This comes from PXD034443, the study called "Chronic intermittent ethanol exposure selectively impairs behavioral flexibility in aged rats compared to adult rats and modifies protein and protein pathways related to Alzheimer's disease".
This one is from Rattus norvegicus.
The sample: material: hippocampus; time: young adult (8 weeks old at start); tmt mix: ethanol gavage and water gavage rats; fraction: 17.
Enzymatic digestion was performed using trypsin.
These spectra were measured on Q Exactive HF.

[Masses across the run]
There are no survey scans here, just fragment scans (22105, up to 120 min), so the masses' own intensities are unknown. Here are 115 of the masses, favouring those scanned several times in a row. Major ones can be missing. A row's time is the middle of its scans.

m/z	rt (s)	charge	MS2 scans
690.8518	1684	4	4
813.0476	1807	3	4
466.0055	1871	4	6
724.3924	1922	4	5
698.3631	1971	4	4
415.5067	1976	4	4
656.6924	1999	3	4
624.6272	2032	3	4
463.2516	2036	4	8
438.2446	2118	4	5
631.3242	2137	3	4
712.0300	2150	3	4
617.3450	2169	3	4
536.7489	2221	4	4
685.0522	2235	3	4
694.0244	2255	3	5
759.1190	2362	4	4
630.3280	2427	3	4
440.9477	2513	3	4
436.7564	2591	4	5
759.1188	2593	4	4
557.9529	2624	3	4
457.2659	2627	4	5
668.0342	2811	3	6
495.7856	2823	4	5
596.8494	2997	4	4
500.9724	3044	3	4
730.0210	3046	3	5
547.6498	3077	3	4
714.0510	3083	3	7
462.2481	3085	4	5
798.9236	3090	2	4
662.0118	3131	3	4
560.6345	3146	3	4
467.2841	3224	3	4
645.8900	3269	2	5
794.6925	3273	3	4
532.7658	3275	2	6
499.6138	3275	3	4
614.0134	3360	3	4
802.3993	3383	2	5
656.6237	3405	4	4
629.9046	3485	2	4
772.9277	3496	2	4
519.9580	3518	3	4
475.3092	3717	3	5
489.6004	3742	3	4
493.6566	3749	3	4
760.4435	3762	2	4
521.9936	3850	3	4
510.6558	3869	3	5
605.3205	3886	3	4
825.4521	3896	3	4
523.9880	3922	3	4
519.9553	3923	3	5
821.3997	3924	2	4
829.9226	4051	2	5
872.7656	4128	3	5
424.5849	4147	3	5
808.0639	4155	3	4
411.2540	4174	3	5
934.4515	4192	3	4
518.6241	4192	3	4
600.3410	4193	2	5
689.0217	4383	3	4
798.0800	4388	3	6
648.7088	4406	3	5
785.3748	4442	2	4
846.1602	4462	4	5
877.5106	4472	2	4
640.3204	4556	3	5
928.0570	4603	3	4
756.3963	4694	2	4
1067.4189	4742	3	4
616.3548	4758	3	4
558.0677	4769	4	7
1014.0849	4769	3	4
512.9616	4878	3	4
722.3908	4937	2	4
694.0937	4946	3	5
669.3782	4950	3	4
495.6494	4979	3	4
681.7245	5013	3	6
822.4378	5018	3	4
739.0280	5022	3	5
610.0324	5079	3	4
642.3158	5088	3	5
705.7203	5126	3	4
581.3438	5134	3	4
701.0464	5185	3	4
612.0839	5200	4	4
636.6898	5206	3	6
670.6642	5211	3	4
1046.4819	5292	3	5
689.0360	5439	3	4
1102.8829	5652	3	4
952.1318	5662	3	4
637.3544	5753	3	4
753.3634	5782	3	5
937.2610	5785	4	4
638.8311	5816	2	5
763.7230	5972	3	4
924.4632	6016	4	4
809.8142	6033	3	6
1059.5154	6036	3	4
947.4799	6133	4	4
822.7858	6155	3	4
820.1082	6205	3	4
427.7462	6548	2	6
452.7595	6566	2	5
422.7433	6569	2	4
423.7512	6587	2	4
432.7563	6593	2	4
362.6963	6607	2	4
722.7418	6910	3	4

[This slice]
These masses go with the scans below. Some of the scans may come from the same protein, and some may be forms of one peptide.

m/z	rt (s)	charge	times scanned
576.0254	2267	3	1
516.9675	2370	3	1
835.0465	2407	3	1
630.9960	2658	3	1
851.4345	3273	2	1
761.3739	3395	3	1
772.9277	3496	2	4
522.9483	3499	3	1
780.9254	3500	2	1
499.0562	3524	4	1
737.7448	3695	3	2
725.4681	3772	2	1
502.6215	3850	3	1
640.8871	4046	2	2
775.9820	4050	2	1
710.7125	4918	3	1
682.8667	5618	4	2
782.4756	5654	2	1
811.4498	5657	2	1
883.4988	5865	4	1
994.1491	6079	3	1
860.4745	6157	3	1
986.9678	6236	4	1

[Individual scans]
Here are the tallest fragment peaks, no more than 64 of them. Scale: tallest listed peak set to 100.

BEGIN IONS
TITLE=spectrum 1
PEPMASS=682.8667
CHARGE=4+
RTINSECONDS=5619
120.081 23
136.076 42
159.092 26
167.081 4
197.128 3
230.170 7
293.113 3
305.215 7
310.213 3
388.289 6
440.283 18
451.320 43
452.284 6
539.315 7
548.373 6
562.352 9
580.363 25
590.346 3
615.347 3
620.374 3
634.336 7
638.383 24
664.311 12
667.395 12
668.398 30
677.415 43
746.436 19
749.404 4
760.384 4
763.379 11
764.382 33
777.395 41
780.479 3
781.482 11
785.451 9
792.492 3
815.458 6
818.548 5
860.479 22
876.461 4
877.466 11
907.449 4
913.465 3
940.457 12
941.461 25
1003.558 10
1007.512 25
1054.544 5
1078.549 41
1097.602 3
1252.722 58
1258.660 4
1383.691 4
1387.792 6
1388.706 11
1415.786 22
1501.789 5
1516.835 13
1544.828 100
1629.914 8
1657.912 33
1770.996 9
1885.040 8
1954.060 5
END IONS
Putative peptide: not identified
Several fragments fit a peptide of similar m/z: (tmtpro)-DVDEIEAWISEK(tmtpro)/3 at m/z 681.37, with y1 451.32, y2 580.36, b3 634.34, y3 667.40, b4 763.38, y4 780.48, b5 876.46

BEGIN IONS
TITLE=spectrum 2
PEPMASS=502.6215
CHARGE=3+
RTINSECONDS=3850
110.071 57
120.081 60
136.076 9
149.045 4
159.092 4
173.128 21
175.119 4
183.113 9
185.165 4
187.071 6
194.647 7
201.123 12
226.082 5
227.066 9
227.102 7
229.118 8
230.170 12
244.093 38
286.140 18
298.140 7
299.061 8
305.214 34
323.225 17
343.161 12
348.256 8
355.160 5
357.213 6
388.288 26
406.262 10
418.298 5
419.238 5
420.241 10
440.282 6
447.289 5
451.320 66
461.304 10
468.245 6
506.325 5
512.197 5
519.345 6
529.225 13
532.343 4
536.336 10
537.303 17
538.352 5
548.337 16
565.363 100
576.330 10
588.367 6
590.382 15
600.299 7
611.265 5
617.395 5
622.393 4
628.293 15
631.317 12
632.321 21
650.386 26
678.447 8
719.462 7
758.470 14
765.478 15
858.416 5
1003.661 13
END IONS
Putative peptide: DQVEGVLSINK(tmtpro) (99%)
Peaks accounted for:
m/z 565.36: y2
m/z 451.32: y1
m/z 244.09: b2
m/z 305.21: intact tag
m/z 286.14: internal VEG
m/z 548.34: y2-NH3
m/z 628.29: b6
m/z 765.48: y4
m/z 529.23: b5
m/z 343.16: b3
m/z 227.07: b2-NH3
m/z 678.45: y3
m/z 600.30: a6
m/z 357.21: internal GVLS
m/z 512.20: b5-NH3
m/z 611.27: b6-NH3
m/z 226.08: b2-H2O

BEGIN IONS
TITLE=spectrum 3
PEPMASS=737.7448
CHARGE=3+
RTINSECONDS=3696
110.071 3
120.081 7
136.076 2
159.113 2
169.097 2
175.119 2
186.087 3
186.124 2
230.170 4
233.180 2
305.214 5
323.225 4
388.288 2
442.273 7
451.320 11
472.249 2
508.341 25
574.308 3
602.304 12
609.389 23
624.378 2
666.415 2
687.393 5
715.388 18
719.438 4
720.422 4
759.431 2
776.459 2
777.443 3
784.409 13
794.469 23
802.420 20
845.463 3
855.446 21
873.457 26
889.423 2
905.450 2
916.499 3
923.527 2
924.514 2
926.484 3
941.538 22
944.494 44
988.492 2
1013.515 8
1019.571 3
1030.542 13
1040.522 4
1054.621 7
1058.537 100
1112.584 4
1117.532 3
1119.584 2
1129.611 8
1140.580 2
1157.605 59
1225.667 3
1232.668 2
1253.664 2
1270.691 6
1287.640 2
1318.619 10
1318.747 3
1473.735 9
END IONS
Putative peptide: (tmtpro)-HC(cam)LSAANVIFGQTGK(tmtpro) (99%)
Peaks accounted for:
m/z 1058.54: b7
m/z 1157.61: b8
m/z 944.49: b6
m/z 873.46: b5
m/z 508.34: y2
m/z 794.47: y5
m/z 609.39: y3
m/z 941.54: y6
m/z 855.45: b5-H2O
m/z 802.42: b4
m/z 715.39: b3
m/z 1030.54: a7
m/z 784.41: b4-H2O
m/z 602.30: b2
m/z 451.32: y1
m/z 1129.61: a8
m/z 442.27: b1
m/z 120.08: imm F
m/z 1054.62: y7
m/z 1270.69: b9
m/z 305.21: intact tag
m/z 687.39: a3
m/z 719.44: y4-H2O
m/z 1040.52: b7-H2O
m/z 720.42: y4-NH3
m/z 110.07: imm H
m/z 574.31: a2
m/z 845.46: a5
m/z 916.50: a6
m/z 777.44: y5-NH3
m/z 186.09: internal AN
m/z 926.48: b6-H2O
m/z 1140.58: b8-NH3
m/z 924.51: y6-NH3
m/z 923.53: y6-H2O
m/z 776.46: y5-H2O
m/z 1253.66: b9-NH3

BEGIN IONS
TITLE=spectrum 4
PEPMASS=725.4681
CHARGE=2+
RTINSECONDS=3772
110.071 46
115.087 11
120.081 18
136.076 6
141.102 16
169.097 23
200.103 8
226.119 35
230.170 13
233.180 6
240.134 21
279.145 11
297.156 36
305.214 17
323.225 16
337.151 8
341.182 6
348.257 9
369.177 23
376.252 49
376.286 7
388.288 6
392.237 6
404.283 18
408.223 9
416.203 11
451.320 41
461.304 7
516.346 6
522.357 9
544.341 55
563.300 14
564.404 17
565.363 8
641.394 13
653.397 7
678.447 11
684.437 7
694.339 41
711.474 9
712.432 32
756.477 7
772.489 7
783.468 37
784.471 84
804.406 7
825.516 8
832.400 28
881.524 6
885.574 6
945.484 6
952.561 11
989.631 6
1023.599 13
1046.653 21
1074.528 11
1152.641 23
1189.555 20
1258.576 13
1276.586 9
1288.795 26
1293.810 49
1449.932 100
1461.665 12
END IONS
Putative peptide: (tmtpro)-VGPTILNK(tmtpro) (90%)
Peaks accounted for:
m/z 1449.93: precursor
m/z 451.32: y1
m/z 1046.65: y7
m/z 404.28: b1
m/z 305.21: intact tag
m/z 641.39: b4-H2O
m/z 678.45: y3
m/z 565.36: y2
m/z 461.30: b2
m/z 772.49: b5
m/z 376.29: a1
m/z 989.63: y6
m/z 885.57: b6

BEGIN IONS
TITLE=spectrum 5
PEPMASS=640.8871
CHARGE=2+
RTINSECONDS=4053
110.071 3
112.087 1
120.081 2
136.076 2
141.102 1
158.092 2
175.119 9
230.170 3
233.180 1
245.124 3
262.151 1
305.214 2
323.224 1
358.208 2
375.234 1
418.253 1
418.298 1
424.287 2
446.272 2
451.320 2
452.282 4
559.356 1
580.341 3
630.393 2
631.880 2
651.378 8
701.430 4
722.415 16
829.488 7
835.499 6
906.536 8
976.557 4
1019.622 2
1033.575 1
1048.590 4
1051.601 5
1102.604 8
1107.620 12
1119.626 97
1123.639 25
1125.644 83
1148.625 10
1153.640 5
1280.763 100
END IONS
Putative peptide: (tmtpro)-FQAALALSR (99%)
Peaks accounted for:
m/z 1280.76: precursor
m/z 722.42: b4
m/z 175.12: y1
m/z 651.38: b3
m/z 906.54: b6
m/z 829.49: y8
m/z 835.50: b5
m/z 452.28: b1
m/z 701.43: y7
m/z 580.34: b2
m/z 245.12: y2-NH3
m/z 631.88: precursor-H2O++
m/z 630.39: y6
m/z 305.21: intact tag
m/z 424.29: a1
m/z 158.09: y1-NH3
m/z 120.08: imm F
m/z 358.21: y3-NH3
m/z 1019.62: b7
m/z 446.27: y4
m/z 559.36: y5
m/z 262.15: y2
m/z 112.09: imm R-NH3
m/z 375.23: y3

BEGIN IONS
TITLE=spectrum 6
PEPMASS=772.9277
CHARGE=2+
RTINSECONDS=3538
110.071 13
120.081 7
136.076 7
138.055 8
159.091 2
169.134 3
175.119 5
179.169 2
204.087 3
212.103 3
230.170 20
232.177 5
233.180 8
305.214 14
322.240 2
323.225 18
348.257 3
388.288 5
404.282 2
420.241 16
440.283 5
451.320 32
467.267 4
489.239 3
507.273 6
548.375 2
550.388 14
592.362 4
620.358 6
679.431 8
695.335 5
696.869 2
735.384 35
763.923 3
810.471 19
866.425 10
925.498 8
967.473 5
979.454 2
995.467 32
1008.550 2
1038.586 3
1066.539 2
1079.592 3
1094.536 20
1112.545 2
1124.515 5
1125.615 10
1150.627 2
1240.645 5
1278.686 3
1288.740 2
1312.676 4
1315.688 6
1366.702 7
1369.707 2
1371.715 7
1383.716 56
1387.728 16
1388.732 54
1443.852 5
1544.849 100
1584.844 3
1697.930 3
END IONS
Putative peptide: (tmtpro)-DSLDMEVK(tmtpro) (99%)
Peaks accounted for:
m/z 1544.85: precursor
m/z 735.38: b4
m/z 451.32: y1
m/z 995.47: b6
m/z 1094.54: b7
m/z 810.47: y4
m/z 420.24: b1
m/z 550.39: y2
m/z 305.21: intact tag
m/z 866.43: b5
m/z 1125.62: y7
m/z 925.50: y5
m/z 679.43: y3
m/z 620.36: b3
m/z 507.27: b2
m/z 967.47: a6
m/z 592.36: a3
m/z 763.92: precursor-H2O++
m/z 1038.59: y6
m/z 1066.54: a7

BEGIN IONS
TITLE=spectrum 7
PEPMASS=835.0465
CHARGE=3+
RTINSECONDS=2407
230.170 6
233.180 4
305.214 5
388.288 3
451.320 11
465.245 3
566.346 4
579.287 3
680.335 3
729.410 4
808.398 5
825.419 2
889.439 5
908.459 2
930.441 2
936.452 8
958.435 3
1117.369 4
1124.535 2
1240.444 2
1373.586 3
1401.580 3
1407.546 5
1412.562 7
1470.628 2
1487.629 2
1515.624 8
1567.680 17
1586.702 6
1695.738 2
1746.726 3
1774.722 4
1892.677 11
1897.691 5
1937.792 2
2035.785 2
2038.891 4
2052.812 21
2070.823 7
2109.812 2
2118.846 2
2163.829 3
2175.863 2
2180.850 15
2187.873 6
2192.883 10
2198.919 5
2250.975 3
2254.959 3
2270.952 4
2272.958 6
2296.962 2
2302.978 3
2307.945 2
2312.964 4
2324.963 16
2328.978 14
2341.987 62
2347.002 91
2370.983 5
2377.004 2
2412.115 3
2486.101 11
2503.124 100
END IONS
Putative peptide: none found

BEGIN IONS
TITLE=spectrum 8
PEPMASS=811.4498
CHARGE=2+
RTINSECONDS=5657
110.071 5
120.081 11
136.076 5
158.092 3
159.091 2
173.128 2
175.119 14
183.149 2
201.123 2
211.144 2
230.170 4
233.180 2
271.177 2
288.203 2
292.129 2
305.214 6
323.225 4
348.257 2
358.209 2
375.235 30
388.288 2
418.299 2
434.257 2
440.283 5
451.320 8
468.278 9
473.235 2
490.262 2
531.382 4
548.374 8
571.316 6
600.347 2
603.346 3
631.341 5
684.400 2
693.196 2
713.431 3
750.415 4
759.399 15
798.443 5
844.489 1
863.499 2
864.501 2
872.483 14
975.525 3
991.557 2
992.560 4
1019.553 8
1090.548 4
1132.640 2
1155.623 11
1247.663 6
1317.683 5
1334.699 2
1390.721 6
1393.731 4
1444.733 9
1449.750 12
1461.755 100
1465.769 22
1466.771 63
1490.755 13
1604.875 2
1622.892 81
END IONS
Putative peptide: (tmtpro)-YYQLFLDSLR (99%)
Peaks accounted for:
m/z 375.24: y3
m/z 759.40: b3
m/z 175.12: y1
m/z 872.48: b4
m/z 120.08: imm F
m/z 468.28: b1
m/z 1019.55: b5
m/z 1247.66: b7
m/z 305.21: intact tag
m/z 631.34: b2
m/z 440.28: a1
m/z 136.08: imm Y
m/z 750.42: y6
m/z 603.35: y5
m/z 158.09: y1-NH3
m/z 490.26: y4
m/z 991.56: y8
m/z 864.50: y7 isotope
m/z 473.24: y4-NH3
m/z 288.20: y2
m/z 863.50: y7
m/z 358.21: y3-NH3
m/z 1132.64: b6
m/z 1334.70: b8
m/z 271.18: y2-NH3
m/z 844.49: a4

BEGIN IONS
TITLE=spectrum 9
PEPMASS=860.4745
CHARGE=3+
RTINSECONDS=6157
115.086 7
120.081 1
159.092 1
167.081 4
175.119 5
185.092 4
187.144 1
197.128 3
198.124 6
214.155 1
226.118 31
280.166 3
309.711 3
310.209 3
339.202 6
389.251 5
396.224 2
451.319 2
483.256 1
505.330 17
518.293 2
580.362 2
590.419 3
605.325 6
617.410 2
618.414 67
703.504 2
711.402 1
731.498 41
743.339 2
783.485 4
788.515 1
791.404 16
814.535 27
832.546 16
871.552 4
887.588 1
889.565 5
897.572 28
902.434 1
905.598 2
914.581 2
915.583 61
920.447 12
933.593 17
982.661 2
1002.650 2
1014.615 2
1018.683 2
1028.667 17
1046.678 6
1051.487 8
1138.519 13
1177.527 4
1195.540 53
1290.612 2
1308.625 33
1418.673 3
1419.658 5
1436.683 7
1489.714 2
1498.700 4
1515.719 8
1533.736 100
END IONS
Putative peptide: (tmtpro)-SLLLTTIPQIGSMEWSETLR (99%)
Peaks accounted for:
m/z 1533.74: y13
m/z 618.41: b3
m/z 915.58: b6-H2O
m/z 1195.54: y10
m/z 731.50: b4
m/z 1308.63: y11
m/z 226.12: internal PQ
m/z 814.54: b5-H2O
m/z 1028.67: b7-H2O
m/z 933.59: b6
m/z 505.33: b2
m/z 832.55: b5
m/z 791.40: y6
m/z 1138.52: y9
m/z 920.45: y7
m/z 1051.49: y8
m/z 1515.72: y13-H2O
m/z 1436.68: y12
m/z 339.20: internal IPQ
m/z 1046.68: b7
m/z 605.33: y5
m/z 198.12: internal PQ-CO
m/z 175.12: y1
m/z 1419.66: y12-NH3
m/z 389.25: y3
m/z 1177.53: y10-H2O
m/z 1418.67: y12-H2O
m/z 590.42: a3
m/z 1290.61: y11-H2O
m/z 1018.68: a7
m/z 518.29: y4
m/z 396.22: internal PQIG
m/z 703.50: a4
m/z 905.60: a6
m/z 159.09: imm W
m/z 902.43: y7-H2O
m/z 483.26: internal PQIGS

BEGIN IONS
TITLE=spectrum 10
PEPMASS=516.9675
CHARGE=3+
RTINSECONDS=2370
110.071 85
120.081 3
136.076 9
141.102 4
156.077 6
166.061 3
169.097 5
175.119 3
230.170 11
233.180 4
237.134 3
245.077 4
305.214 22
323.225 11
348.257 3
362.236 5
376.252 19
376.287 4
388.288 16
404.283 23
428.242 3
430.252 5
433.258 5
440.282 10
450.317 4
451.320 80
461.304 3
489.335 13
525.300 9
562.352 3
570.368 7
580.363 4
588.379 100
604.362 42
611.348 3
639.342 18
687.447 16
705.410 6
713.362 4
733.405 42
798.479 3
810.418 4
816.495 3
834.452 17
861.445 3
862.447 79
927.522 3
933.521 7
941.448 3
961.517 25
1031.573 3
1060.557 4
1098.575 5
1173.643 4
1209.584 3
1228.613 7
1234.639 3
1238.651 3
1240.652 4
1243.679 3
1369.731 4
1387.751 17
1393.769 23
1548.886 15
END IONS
Putative peptide: (tmtpro)-ALDEEVHK(tmtpro) (99%)
Peaks accounted for:
m/z 588.38: y2
m/z 110.07: imm H
m/z 451.32: y1
m/z 862.45: b5
m/z 733.41: b4
m/z 604.36: b3
m/z 961.52: b6
m/z 305.21: intact tag
m/z 376.25: b1
m/z 834.45: a5
m/z 687.45: y3
m/z 1548.89: precursor
m/z 489.34: b2
m/z 570.37: y2-H2O
m/z 933.52: a6
m/z 705.41: a4
m/z 1098.58: b7
m/z 1173.64: y7
m/z 245.08: internal DE
m/z 1060.56: y6
m/z 237.13: internal VH
m/z 927.52: y5-H2O
m/z 798.48: y4-H2O
m/z 348.26: a1
m/z 816.50: y4

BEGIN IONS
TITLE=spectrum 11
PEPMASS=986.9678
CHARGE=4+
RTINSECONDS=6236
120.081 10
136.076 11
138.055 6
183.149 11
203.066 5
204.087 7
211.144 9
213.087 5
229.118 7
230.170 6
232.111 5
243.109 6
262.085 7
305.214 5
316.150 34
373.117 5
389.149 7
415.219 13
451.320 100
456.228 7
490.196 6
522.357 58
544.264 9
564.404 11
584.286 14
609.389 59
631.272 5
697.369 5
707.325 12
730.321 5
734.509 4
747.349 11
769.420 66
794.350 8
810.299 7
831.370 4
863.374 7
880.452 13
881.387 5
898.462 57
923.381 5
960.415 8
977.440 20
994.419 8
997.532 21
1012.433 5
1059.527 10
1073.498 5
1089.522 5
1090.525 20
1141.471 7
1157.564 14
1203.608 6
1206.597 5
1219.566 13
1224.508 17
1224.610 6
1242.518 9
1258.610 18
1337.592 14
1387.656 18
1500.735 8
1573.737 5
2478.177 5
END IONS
Putative peptide: SDLVEYSSMETILPIMNQYTEIETC(cam)VEC(cam)SAK(tmtpro) (99%)
Peaks accounted for:
m/z 451.32: y1
m/z 769.42: y4
m/z 609.39: y3
m/z 522.36: y2
m/z 898.46: y5
m/z 316.15: b3
m/z 997.53: y6
m/z 1258.61: y8
m/z 1387.66: y9
m/z 1224.51: b11-H2O
m/z 1157.56: y7
m/z 1337.59: b12-H2O
m/z 584.29: internal PIMNQ
m/z 880.45: y5-H2O
m/z 415.22: b4
m/z 707.33: b6
m/z 183.15: internal LP-CO
m/z 747.35: internal PIMNQY
m/z 136.08: imm Y
m/z 1242.52: b11
m/z 211.14: internal LP
m/z 544.26: b5
m/z 994.42: b9-H2O
m/z 794.35: b7
m/z 1500.74: y10
m/z 1141.47: b10
m/z 229.12: internal DL
m/z 863.37: b8-H2O
m/z 456.23: internal PIMN
m/z 389.15: internal C(cam)VE
m/z 262.09: internal TC(cam)
m/z 243.11: internal NQ
m/z 490.20: internal ETC(cam)V
m/z 203.07: b2
m/z 305.21: intact tag
m/z 1012.43: b9
m/z 881.39: b8

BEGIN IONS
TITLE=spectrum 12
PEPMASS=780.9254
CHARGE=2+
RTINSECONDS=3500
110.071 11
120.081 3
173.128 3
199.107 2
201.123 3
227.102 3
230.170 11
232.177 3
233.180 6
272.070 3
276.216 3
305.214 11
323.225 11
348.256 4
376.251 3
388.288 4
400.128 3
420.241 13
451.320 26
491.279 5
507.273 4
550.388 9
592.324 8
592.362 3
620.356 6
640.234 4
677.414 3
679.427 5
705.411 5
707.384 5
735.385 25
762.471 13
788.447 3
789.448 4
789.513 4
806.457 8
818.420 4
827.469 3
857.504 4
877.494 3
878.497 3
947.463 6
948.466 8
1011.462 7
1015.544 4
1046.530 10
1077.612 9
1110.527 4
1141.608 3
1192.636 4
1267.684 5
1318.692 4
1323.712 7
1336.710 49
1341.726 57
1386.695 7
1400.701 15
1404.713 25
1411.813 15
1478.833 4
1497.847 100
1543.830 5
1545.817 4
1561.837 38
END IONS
Compared with scan 6, this peptide measures about 16.00 Da heavier. Recurring here: scan 6's b1, b2, b3, b4, y1, y2 and y3. Moved by the same mass: that scan's b6 to 1011.46, b7 to 1110.53, y7 to 1141.61.
Putative peptide: (tmtpro)-DSLDM(ox)EVK(tmtpro) (99%)
Peaks accounted for:
m/z 451.32: y1
m/z 735.39: b4
m/z 420.24: b1
m/z 762.47: y4-CH4SO
m/z 305.21: intact tag
m/z 1046.53: b7-CH4SO
m/z 1077.61: y7-CH4SO
m/z 550.39: y2
m/z 1011.46: b6
m/z 947.46: b6-CH4SO
m/z 620.36: b3
m/z 707.38: a4
m/z 679.43: y3
m/z 1110.53: b7
m/z 818.42: b5-CH4SO
m/z 507.27: b2
m/z 592.36: a3
m/z 878.50: y5-CH4SO isotope
m/z 1141.61: y7
m/z 877.49: y5-CH4SO

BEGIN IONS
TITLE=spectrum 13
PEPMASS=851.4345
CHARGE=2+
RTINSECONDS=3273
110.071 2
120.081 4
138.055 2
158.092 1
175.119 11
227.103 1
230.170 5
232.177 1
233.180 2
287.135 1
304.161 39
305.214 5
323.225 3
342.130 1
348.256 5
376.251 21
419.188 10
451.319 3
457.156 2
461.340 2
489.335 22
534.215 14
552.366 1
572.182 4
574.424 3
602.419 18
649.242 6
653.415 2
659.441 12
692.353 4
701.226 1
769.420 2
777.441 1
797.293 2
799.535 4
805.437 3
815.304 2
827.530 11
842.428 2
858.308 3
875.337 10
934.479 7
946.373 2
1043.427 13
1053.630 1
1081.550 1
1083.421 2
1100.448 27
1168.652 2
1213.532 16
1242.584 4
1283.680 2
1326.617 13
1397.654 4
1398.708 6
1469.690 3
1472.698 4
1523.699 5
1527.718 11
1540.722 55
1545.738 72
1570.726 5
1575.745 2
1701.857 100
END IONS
Putative peptide: (tmtpro)-ALLGPAPEDDDER (99%)
Peaks accounted for:
m/z 1701.86: precursor
m/z 304.16: y2
m/z 1100.45: y10
m/z 489.34: b2
m/z 376.25: b1
m/z 602.42: b3
m/z 1213.53: y11
m/z 534.22: y4
m/z 1043.43: y9
m/z 1326.62: y12
m/z 659.44: b4
m/z 175.12: y1
m/z 827.53: b6
m/z 875.34: y7
m/z 419.19: y3
m/z 1398.71: b11
m/z 649.24: y5
m/z 305.21: intact tag
m/z 348.26: a1
m/z 572.18: internal PEDDD
m/z 799.54: a6
m/z 858.31: y7-NH3
m/z 574.42: a3
m/z 1168.65: b9
m/z 1083.42: y10-NH3
m/z 461.34: a2
m/z 457.16: internal PEDD
m/z 842.43: precursor-H2O++
m/z 946.37: y8
m/z 1283.68: b10
m/z 287.14: y2-NH3
m/z 1053.63: b8
m/z 158.09: y1-NH3
m/z 701.23: internal PEDDDE
m/z 342.13: internal PED
m/z 227.10: internal PE

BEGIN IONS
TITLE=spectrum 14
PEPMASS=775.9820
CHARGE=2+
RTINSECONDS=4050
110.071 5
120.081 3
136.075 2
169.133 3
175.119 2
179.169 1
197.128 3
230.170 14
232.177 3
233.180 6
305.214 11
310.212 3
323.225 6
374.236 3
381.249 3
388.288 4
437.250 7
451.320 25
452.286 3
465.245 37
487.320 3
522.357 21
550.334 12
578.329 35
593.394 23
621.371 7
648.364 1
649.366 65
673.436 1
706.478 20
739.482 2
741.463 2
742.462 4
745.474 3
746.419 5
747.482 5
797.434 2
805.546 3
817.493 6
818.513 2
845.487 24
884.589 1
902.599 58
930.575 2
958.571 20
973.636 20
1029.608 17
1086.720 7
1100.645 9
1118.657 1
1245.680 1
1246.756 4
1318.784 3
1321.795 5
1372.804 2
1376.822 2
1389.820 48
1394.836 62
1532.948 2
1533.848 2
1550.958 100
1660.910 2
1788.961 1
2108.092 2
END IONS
Putative peptide: (tmtpro)-C(cam)IAPVLAAK(tmtpro) (99%)
Peaks accounted for:
m/z 1550.96: precursor
m/z 649.37: b3
m/z 902.60: y6
m/z 465.25: b1
m/z 578.33: b2
m/z 451.32: y1
m/z 845.49: b5
m/z 593.39: y3
m/z 522.36: y2
m/z 958.57: b6
m/z 973.64: y7
m/z 706.48: y4
m/z 1029.61: b7
m/z 550.33: a2
m/z 305.21: intact tag
m/z 1100.65: b8
m/z 621.37: a3
m/z 1086.72: y8
m/z 437.25: a1
m/z 817.49: a5
m/z 746.42: b4
m/z 487.32: y7++
m/z 805.55: y5
m/z 381.25: internal IAPV
m/z 197.13: internal PV
m/z 169.13: internal PV-CO
m/z 452.29: internal PVLAA
m/z 310.21: internal PVL
m/z 930.58: a6

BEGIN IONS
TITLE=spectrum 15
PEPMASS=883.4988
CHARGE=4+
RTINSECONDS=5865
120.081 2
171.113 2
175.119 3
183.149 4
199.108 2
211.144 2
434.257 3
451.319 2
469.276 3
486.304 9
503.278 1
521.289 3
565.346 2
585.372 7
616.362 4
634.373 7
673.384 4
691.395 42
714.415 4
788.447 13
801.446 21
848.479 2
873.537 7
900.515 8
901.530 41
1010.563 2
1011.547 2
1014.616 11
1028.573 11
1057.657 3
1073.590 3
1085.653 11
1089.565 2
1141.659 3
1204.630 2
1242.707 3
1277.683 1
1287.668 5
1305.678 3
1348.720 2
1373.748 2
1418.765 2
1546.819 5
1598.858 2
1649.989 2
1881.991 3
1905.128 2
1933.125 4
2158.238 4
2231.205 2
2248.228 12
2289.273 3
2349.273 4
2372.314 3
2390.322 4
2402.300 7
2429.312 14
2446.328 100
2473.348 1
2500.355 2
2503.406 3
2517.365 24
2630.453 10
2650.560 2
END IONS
Putative peptide: (tmtpro)-ESLGPLLAPTPLRPWPQMTLQVSEVPLTR (99%)
Peaks accounted for:
m/z 2446.33: y21
m/z 691.40: b4
m/z 901.53: b6
m/z 2517.37: y22
m/z 801.45: y7
m/z 2429.31: y21-NH3
m/z 788.45: b5
m/z 2248.23: y19
m/z 1028.57: y9
m/z 1014.62: b7
m/z 1085.65: b8
m/z 2630.45: y23
m/z 486.30: y4
m/z 900.52: y8
m/z 634.37: b3
m/z 873.54: a6
m/z 585.37: y5
m/z 2390.32: b19
m/z 2158.24: b17
m/z 714.42: y6
m/z 1933.13: b15
m/z 183.15: internal PL-CO
m/z 616.36: b3-H2O
m/z 673.38: b4-H2O
m/z 2349.27: y20
m/z 1141.66: y10
m/z 2372.31: b19-H2O
m/z 469.28: y4-NH3
m/z 175.12: y1
m/z 2289.27: b18
m/z 521.29: b2
m/z 1242.71: y11
m/z 434.26: b1
m/z 2503.41: b20
m/z 1057.66: a8
m/z 1881.99: y16
m/z 2231.21: y19-NH3
m/z 1598.86: y14
m/z 2500.36: y22-NH3
m/z 1011.55: y9-NH3
m/z 211.14: internal PL
m/z 171.11: internal LG
m/z 1010.56: y9-H2O
m/z 1373.75: y12
m/z 1905.13: a15
m/z 1649.99: b13
m/z 199.11: internal PT
m/z 565.35: internal PTPLR
m/z 503.28: b2-H2O

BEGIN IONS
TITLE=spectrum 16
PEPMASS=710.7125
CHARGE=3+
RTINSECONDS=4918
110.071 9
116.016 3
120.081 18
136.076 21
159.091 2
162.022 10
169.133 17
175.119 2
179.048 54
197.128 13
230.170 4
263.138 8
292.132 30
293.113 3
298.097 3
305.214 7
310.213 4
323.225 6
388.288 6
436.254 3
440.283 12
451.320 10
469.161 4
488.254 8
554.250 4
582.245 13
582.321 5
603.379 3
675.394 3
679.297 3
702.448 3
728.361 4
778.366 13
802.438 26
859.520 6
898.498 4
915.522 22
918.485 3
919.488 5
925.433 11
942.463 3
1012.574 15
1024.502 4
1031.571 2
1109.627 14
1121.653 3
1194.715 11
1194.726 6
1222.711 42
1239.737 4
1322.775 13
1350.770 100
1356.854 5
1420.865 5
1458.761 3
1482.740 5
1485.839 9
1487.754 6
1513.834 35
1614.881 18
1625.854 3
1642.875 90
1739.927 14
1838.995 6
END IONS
Putative peptide: (tmtpro)-ERPDLPPIQYEPVLC(cam) (99%)
Peaks accounted for:
m/z 1350.77: b9
m/z 1642.88: b11
m/z 179.05: y1
m/z 1222.71: b8
m/z 1513.83: b10
m/z 292.13: y2
m/z 802.44: b4
m/z 915.52: b5
m/z 136.08: imm Y
m/z 1614.88: a11
m/z 169.13: internal PV-CO
m/z 1012.57: b6
m/z 1109.63: b7
m/z 1739.93: b12
m/z 197.13: internal PV
m/z 1322.78: a9
m/z 1194.72: a8
m/z 1485.84: a10
m/z 488.25: y4
m/z 305.21: intact tag
m/z 1839.00: b13
m/z 310.21: internal PVL
m/z 728.36: internal PPIQYE
m/z 898.50: b5-NH3
m/z 1625.85: b11-NH3
m/z 293.11: internal YE
m/z 436.25: internal PPIQ

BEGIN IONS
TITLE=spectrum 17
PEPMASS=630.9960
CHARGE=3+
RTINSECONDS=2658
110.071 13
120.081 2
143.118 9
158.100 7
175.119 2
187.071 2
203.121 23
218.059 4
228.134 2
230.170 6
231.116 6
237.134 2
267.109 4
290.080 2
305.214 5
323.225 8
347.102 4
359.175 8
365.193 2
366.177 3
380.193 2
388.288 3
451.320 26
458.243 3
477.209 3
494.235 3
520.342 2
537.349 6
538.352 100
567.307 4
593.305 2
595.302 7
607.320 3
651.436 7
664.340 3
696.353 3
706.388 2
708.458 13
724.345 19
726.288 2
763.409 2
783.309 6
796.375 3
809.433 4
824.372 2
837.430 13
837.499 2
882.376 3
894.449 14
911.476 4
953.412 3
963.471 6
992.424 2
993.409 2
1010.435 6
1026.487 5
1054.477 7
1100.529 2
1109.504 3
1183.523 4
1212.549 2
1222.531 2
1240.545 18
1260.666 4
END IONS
Putative peptide: MVQVHELGC(cam)EGISK(tmtpro) (99%)
Peaks accounted for:
m/z 538.35: y2
m/z 451.32: y1
m/z 203.12: a2
m/z 724.35: b6
m/z 1240.55: b11
m/z 894.45: b8
m/z 110.07: imm H
m/z 708.46: y4
m/z 837.43: b7
m/z 359.18: b3
m/z 651.44: y3
m/z 595.30: b5
m/z 1054.48: b9
m/z 231.12: b2
m/z 305.21: intact tag
m/z 1026.49: a9
m/z 567.31: a5
m/z 347.10: internal GC(cam)E
m/z 1183.52: b10
m/z 809.43: a7
m/z 267.11: internal HE
m/z 218.06: internal GC(cam)
m/z 494.24: internal QVHE
m/z 366.18: internal VHE
m/z 458.24: b4
m/z 696.35: a6
m/z 1212.55: a11
m/z 837.50: y5
m/z 520.34: y2-H2O
m/z 365.19: internal QVH
m/z 228.13: internal VQ
m/z 380.19: internal HEL
m/z 187.07: internal EG
m/z 290.08: internal C(cam)E
m/z 237.13: internal VH
m/z 1222.53: b11-H2O

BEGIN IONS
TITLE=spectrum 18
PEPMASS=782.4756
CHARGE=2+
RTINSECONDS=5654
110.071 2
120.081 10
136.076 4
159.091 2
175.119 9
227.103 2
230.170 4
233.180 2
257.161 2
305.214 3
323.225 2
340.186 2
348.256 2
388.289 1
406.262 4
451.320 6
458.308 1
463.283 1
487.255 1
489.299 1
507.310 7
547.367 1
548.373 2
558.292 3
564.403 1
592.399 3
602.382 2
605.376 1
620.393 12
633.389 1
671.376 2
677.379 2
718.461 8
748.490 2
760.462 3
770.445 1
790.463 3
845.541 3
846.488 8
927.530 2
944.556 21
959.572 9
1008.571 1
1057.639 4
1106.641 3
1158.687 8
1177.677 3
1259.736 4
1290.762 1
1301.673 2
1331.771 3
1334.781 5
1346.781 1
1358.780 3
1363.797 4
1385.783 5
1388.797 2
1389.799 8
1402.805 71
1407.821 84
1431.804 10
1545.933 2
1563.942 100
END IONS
Putative peptide: (tmtpro)-TTIPELFAIVR (99%)
Peaks accounted for:
m/z 1563.94: precursor
m/z 944.56: y8
m/z 620.39: b3
m/z 120.08: imm F
m/z 959.57: b6
m/z 175.12: y1
m/z 1158.69: y10
m/z 846.49: b5
m/z 718.46: y6
m/z 507.31: b2
m/z 1057.64: y9
m/z 406.26: b1
m/z 305.21: intact tag
m/z 1106.64: b7
m/z 1177.68: b8
m/z 592.40: a3
m/z 558.29: internal PELFA
m/z 340.19: internal IPE
m/z 671.38: internal PELFAI
m/z 602.38: b3-H2O
m/z 927.53: y8-NH3
m/z 257.16: y2-NH3
m/z 489.30: b2-H2O
m/z 1290.76: b9
m/z 458.31: y4
m/z 487.26: internal PELF
m/z 605.38: y5

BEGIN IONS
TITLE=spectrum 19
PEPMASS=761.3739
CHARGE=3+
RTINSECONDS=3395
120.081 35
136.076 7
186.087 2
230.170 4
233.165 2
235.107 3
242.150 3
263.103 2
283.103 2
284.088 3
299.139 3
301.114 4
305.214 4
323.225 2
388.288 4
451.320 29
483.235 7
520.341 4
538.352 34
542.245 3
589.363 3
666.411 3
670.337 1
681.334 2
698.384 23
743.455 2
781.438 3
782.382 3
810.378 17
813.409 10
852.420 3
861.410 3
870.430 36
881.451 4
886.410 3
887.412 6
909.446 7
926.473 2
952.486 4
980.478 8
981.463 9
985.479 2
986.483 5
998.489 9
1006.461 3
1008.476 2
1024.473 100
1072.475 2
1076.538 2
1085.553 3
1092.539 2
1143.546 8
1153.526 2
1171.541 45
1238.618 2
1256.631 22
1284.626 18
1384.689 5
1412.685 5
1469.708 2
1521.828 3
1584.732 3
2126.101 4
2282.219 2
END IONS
Putative peptide: YYRPTEVDFLQGDC(cam)SK(tmtpro) (99%)
Peaks accounted for:
m/z 1024.47: b8
m/z 1171.54: b9
m/z 870.43: y5
m/z 120.08: imm F
m/z 538.35: y2
m/z 451.32: y1
m/z 698.38: y3
m/z 1256.63: a10
m/z 1284.63: b10
m/z 810.38: b6
m/z 813.41: y4
m/z 981.46: y6-NH3
m/z 998.49: y6
m/z 1143.55: a9
m/z 980.48: y6-H2O
m/z 483.24: b3
m/z 136.08: imm Y
m/z 909.45: b7
m/z 1412.69: b11
m/z 1384.69: a11
m/z 305.21: intact tag
m/z 301.11: internal QGD
m/z 881.45: a7
m/z 520.34: y2-H2O
m/z 242.15: internal LQ
m/z 1006.46: b8-H2O
m/z 235.11: internal DF-CO
m/z 1584.73: b13
m/z 782.38: a6
m/z 542.25: internal PTEVD
m/z 852.42: y5-H2O
m/z 299.14: a2
m/z 1153.53: b9-H2O
m/z 263.10: internal DF
m/z 1469.71: b12
m/z 186.09: internal QG
m/z 681.33: b5

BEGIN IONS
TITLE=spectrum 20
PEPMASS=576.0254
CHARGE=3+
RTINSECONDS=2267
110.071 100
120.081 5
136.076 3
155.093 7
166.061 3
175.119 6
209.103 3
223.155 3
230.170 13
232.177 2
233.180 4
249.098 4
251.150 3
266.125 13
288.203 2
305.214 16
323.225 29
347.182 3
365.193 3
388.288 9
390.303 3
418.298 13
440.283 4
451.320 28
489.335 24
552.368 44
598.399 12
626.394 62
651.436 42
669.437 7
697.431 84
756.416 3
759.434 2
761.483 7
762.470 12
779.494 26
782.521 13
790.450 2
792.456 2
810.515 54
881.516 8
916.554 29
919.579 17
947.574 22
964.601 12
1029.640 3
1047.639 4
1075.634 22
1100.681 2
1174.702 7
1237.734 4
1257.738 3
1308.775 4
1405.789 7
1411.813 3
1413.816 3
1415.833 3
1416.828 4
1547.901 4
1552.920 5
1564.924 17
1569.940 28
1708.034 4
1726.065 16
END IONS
Putative peptide: (tmtpro)-LAHAIHQVTK(tmtpro) (99%)
Peaks accounted for:
m/z 110.07: imm H
m/z 697.43: b4
m/z 626.39: b3
m/z 810.52: b5
m/z 552.37: y2
m/z 651.44: y3
m/z 916.55: y5
m/z 451.32: y1
m/z 779.49: y4
m/z 489.34: b2
m/z 947.57: b6
m/z 1075.63: b7
m/z 919.58: a6
m/z 1726.07: precursor
m/z 305.21: intact tag
m/z 782.52: a5
m/z 418.30: b1
m/z 266.13: internal HQ
m/z 762.47: y4-NH3
m/z 598.40: a3
m/z 669.44: a4
m/z 1174.70: b8
m/z 761.48: y4-H2O
m/z 1047.64: a7
m/z 1237.73: y8
m/z 1308.78: y9
m/z 251.15: internal IH
m/z 390.30: a1
m/z 1029.64: y6
m/z 1257.74: b9-H2O
m/z 365.19: internal HQV
m/z 223.16: internal IH-CO
m/z 209.10: internal AH
m/z 1100.68: y7

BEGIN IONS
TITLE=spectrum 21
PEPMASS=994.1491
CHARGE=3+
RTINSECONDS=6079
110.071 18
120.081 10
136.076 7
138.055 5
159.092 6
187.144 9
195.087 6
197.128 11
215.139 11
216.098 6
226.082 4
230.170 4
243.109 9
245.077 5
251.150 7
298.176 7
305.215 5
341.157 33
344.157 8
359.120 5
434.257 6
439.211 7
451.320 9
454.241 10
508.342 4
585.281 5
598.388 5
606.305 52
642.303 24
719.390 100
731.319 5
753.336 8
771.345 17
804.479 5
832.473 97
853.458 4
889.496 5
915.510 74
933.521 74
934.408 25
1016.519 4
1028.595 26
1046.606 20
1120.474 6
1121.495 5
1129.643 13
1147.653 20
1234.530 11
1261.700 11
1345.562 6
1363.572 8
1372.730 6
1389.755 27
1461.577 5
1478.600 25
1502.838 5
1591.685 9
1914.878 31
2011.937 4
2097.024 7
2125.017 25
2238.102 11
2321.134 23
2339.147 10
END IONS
Putative peptide: (tmtpro)-EGDIITLTNQIDENWYEGMLHGQ (65%) / (tmtpro)-EGDLITLTNQIDENWYEGMLHGQ (35%)
Fragments explained for the first candidate:
m/z 719.39: b4
m/z 832.47: b5
m/z 915.51: b6-H2O
m/z 933.52: b6
m/z 606.31: b3
m/z 341.16: y3
m/z 1389.76: b10
m/z 1028.60: b7-H2O
m/z 1478.60: y12
m/z 934.41: y8
m/z 642.30: y6
m/z 2321.13: b17-H2O
m/z 1046.61: b7
m/z 1147.65: b8
m/z 110.07: imm H
m/z 771.35: y7
m/z 1129.64: b8-H2O
m/z 197.13: internal IT-H2O
m/z 1234.53: y10
m/z 215.14: internal IT
m/z 1261.70: b9
m/z 454.24: y4
m/z 2339.15: b17
m/z 187.14: internal IT-CO
m/z 243.11: internal NQ
m/z 1591.69: y13
m/z 344.16: internal TNQ
m/z 753.34: y7-H2O
m/z 1363.57: y11
m/z 439.21: internal GMLH
m/z 251.15: internal LH
m/z 136.08: imm Y
m/z 434.26: b1
m/z 195.09: internal HG
m/z 1372.73: b10-NH3
m/z 216.10: internal TN
m/z 1345.56: y11-H2O
m/z 159.09: imm W
m/z 804.48: a5
m/z 1502.84: b11
m/z 245.08: internal DE
m/z 305.22: intact tag
m/z 585.28: y5
m/z 1461.58: y12-NH3
m/z 359.12: internal DEN

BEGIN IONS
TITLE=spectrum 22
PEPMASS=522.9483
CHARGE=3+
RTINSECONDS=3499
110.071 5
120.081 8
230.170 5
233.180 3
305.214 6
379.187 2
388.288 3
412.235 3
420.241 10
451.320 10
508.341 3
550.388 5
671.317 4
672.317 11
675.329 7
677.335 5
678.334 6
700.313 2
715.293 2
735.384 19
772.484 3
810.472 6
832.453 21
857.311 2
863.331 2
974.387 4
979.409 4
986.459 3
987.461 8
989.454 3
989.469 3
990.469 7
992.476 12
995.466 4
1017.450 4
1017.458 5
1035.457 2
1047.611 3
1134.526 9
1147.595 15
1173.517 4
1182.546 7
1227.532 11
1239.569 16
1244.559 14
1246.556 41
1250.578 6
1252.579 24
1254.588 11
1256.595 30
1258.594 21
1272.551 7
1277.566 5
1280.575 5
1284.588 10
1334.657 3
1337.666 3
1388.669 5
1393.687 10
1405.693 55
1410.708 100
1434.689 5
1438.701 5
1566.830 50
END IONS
Putative peptide: (tmtpro)-DSLDMEVK(tmtpro) and a sodium ion in place of a proton (+21.982 Da), position not fixed by the fragments (35%) / something unlisted (65%)
Peaks accounted for:
m/z 1566.83: precursor
m/z 832.45: y4
m/z 735.38: b4
m/z 1147.60: y7
m/z 420.24: b1
m/z 451.32: y1
m/z 305.21: intact tag
m/z 550.39: y2
m/z 1017.45: b6
m/z 989.45: a6

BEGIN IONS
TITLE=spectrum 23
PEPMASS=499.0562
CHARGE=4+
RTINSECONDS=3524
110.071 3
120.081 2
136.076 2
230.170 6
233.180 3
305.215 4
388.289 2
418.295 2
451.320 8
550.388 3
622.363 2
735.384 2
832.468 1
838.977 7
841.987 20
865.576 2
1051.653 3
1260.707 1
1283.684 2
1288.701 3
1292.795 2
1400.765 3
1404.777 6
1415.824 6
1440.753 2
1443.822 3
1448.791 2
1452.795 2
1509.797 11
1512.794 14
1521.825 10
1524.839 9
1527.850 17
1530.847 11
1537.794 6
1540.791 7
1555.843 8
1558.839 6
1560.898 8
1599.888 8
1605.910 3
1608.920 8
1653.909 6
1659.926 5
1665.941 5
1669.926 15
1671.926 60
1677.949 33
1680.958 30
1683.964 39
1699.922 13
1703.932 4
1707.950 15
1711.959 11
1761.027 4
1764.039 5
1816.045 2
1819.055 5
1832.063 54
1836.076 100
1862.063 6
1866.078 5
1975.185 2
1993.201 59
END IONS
Putative peptide: (tmtpro)-K(tmtpro)QWLQEVK(tmtpro) with a sodium ion in place of a proton (+21.982 Da); the site is not settled (40%) / something unlisted (60%)
Peaks accounted for:
m/z 1993.20: precursor
m/z 451.32: y1
m/z 1415.82: a6
m/z 305.22: intact tag
m/z 1443.82: b6
m/z 550.39: y2
m/z 1051.65: b3
m/z 865.58: b2
m/z 1292.80: b5

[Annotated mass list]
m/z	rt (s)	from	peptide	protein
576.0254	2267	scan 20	(tmtpro)-LAHAIHQVTK(tmtpro)	Got2
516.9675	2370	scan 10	(tmtpro)-ALDEEVHK(tmtpro)	Gfpt1
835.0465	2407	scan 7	no label	-
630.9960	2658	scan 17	MVQVHELGC(cam)EGISK(tmtpro)	Sec23a
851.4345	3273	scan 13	(tmtpro)-ALLGPAPEDDDER	Kifbp
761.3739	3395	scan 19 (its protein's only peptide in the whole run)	YYRPTEVDFLQGDC(cam)SK(tmtpro)	Gmds (rests on one peptide)
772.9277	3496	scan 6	(tmtpro)-DSLDMEVK(tmtpro)	Sh3gl2
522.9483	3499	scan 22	(tmtpro)-DSLDMEVK(tmtpro) and a sodium ion in place of a proton (+21.982 Da), position not fixed by the fragments (only a guess)	Sh3gl2, if the peptide is right
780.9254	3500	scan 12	(tmtpro)-DSLDM(ox)EVK(tmtpro)	Sh3gl2
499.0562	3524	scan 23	(tmtpro)-K(tmtpro)QWLQEVK(tmtpro) plus a sodium ion in place of a proton (+21.982 Da), site not determined (only a guess)	Got2, if the peptide is right
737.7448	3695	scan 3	(tmtpro)-HC(cam)LSAANVIFGQTGK(tmtpro)	Kifbp
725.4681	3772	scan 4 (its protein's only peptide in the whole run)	(tmtpro)-VGPTILNK(tmtpro)	Flcn (rests on one peptide)
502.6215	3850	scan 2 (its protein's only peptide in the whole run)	DQVEGVLSINK(tmtpro)	Dnajb14 (rests on one peptide)
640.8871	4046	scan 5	(tmtpro)-FQAALALSR	Kifbp
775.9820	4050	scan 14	(tmtpro)-C(cam)IAPVLAAK(tmtpro)	ES1 protein homolog, mitochondrial (P56571)
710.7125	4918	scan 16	(tmtpro)-ERPDLPPIQYEPVLC(cam)	Sec23a
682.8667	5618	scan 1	no label	-
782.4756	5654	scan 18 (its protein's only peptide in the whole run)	(tmtpro)-TTIPELFAIVR	Clip3 (rests on one peptide)
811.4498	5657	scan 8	(tmtpro)-YYQLFLDSLR	Kifbp
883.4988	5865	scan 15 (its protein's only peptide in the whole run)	(tmtpro)-ESLGPLLAPTPLRPWPQMTLQVSEVPLTR	Ppp1r3f (rests on one peptide)
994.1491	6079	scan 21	(tmtpro)-EGDIITLTNQIDENWYEGMLHGQ (I or L uncertain)	Sh3gl2 (or a close relative)
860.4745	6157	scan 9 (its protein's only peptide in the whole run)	(tmtpro)-SLLLTTIPQIGSMEWSETLR	Mtap (rests on one peptide)
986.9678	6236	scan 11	SDLVEYSSMETILPIMNQYTEIETC(cam)VEC(cam)SAK(tmtpro)	Rhot1

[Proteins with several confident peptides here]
- Scans 3, 5, 8 and 13: 4 peptides of KIF-binding protein (Kifbp, Q4G074). These scans cover residues 13-21, 48-60, 267-281 and 512-521 of its 617 residues.
- Scans 6, 12 and 21: 2 peptides of Endophilin-A1 (Sh3gl2, O35179). These scans cover residues 129-136 and 313-335 of its 352 residues. 1 of the peptides could also come from a close relative. Scan 22 may belong here too.
- Scans 16 and 17: 2 peptides of Protein transport protein SEC23 (Sec23a, F7F6X6). These scans cover residues 47-61 and 172-185 of its 765 residues.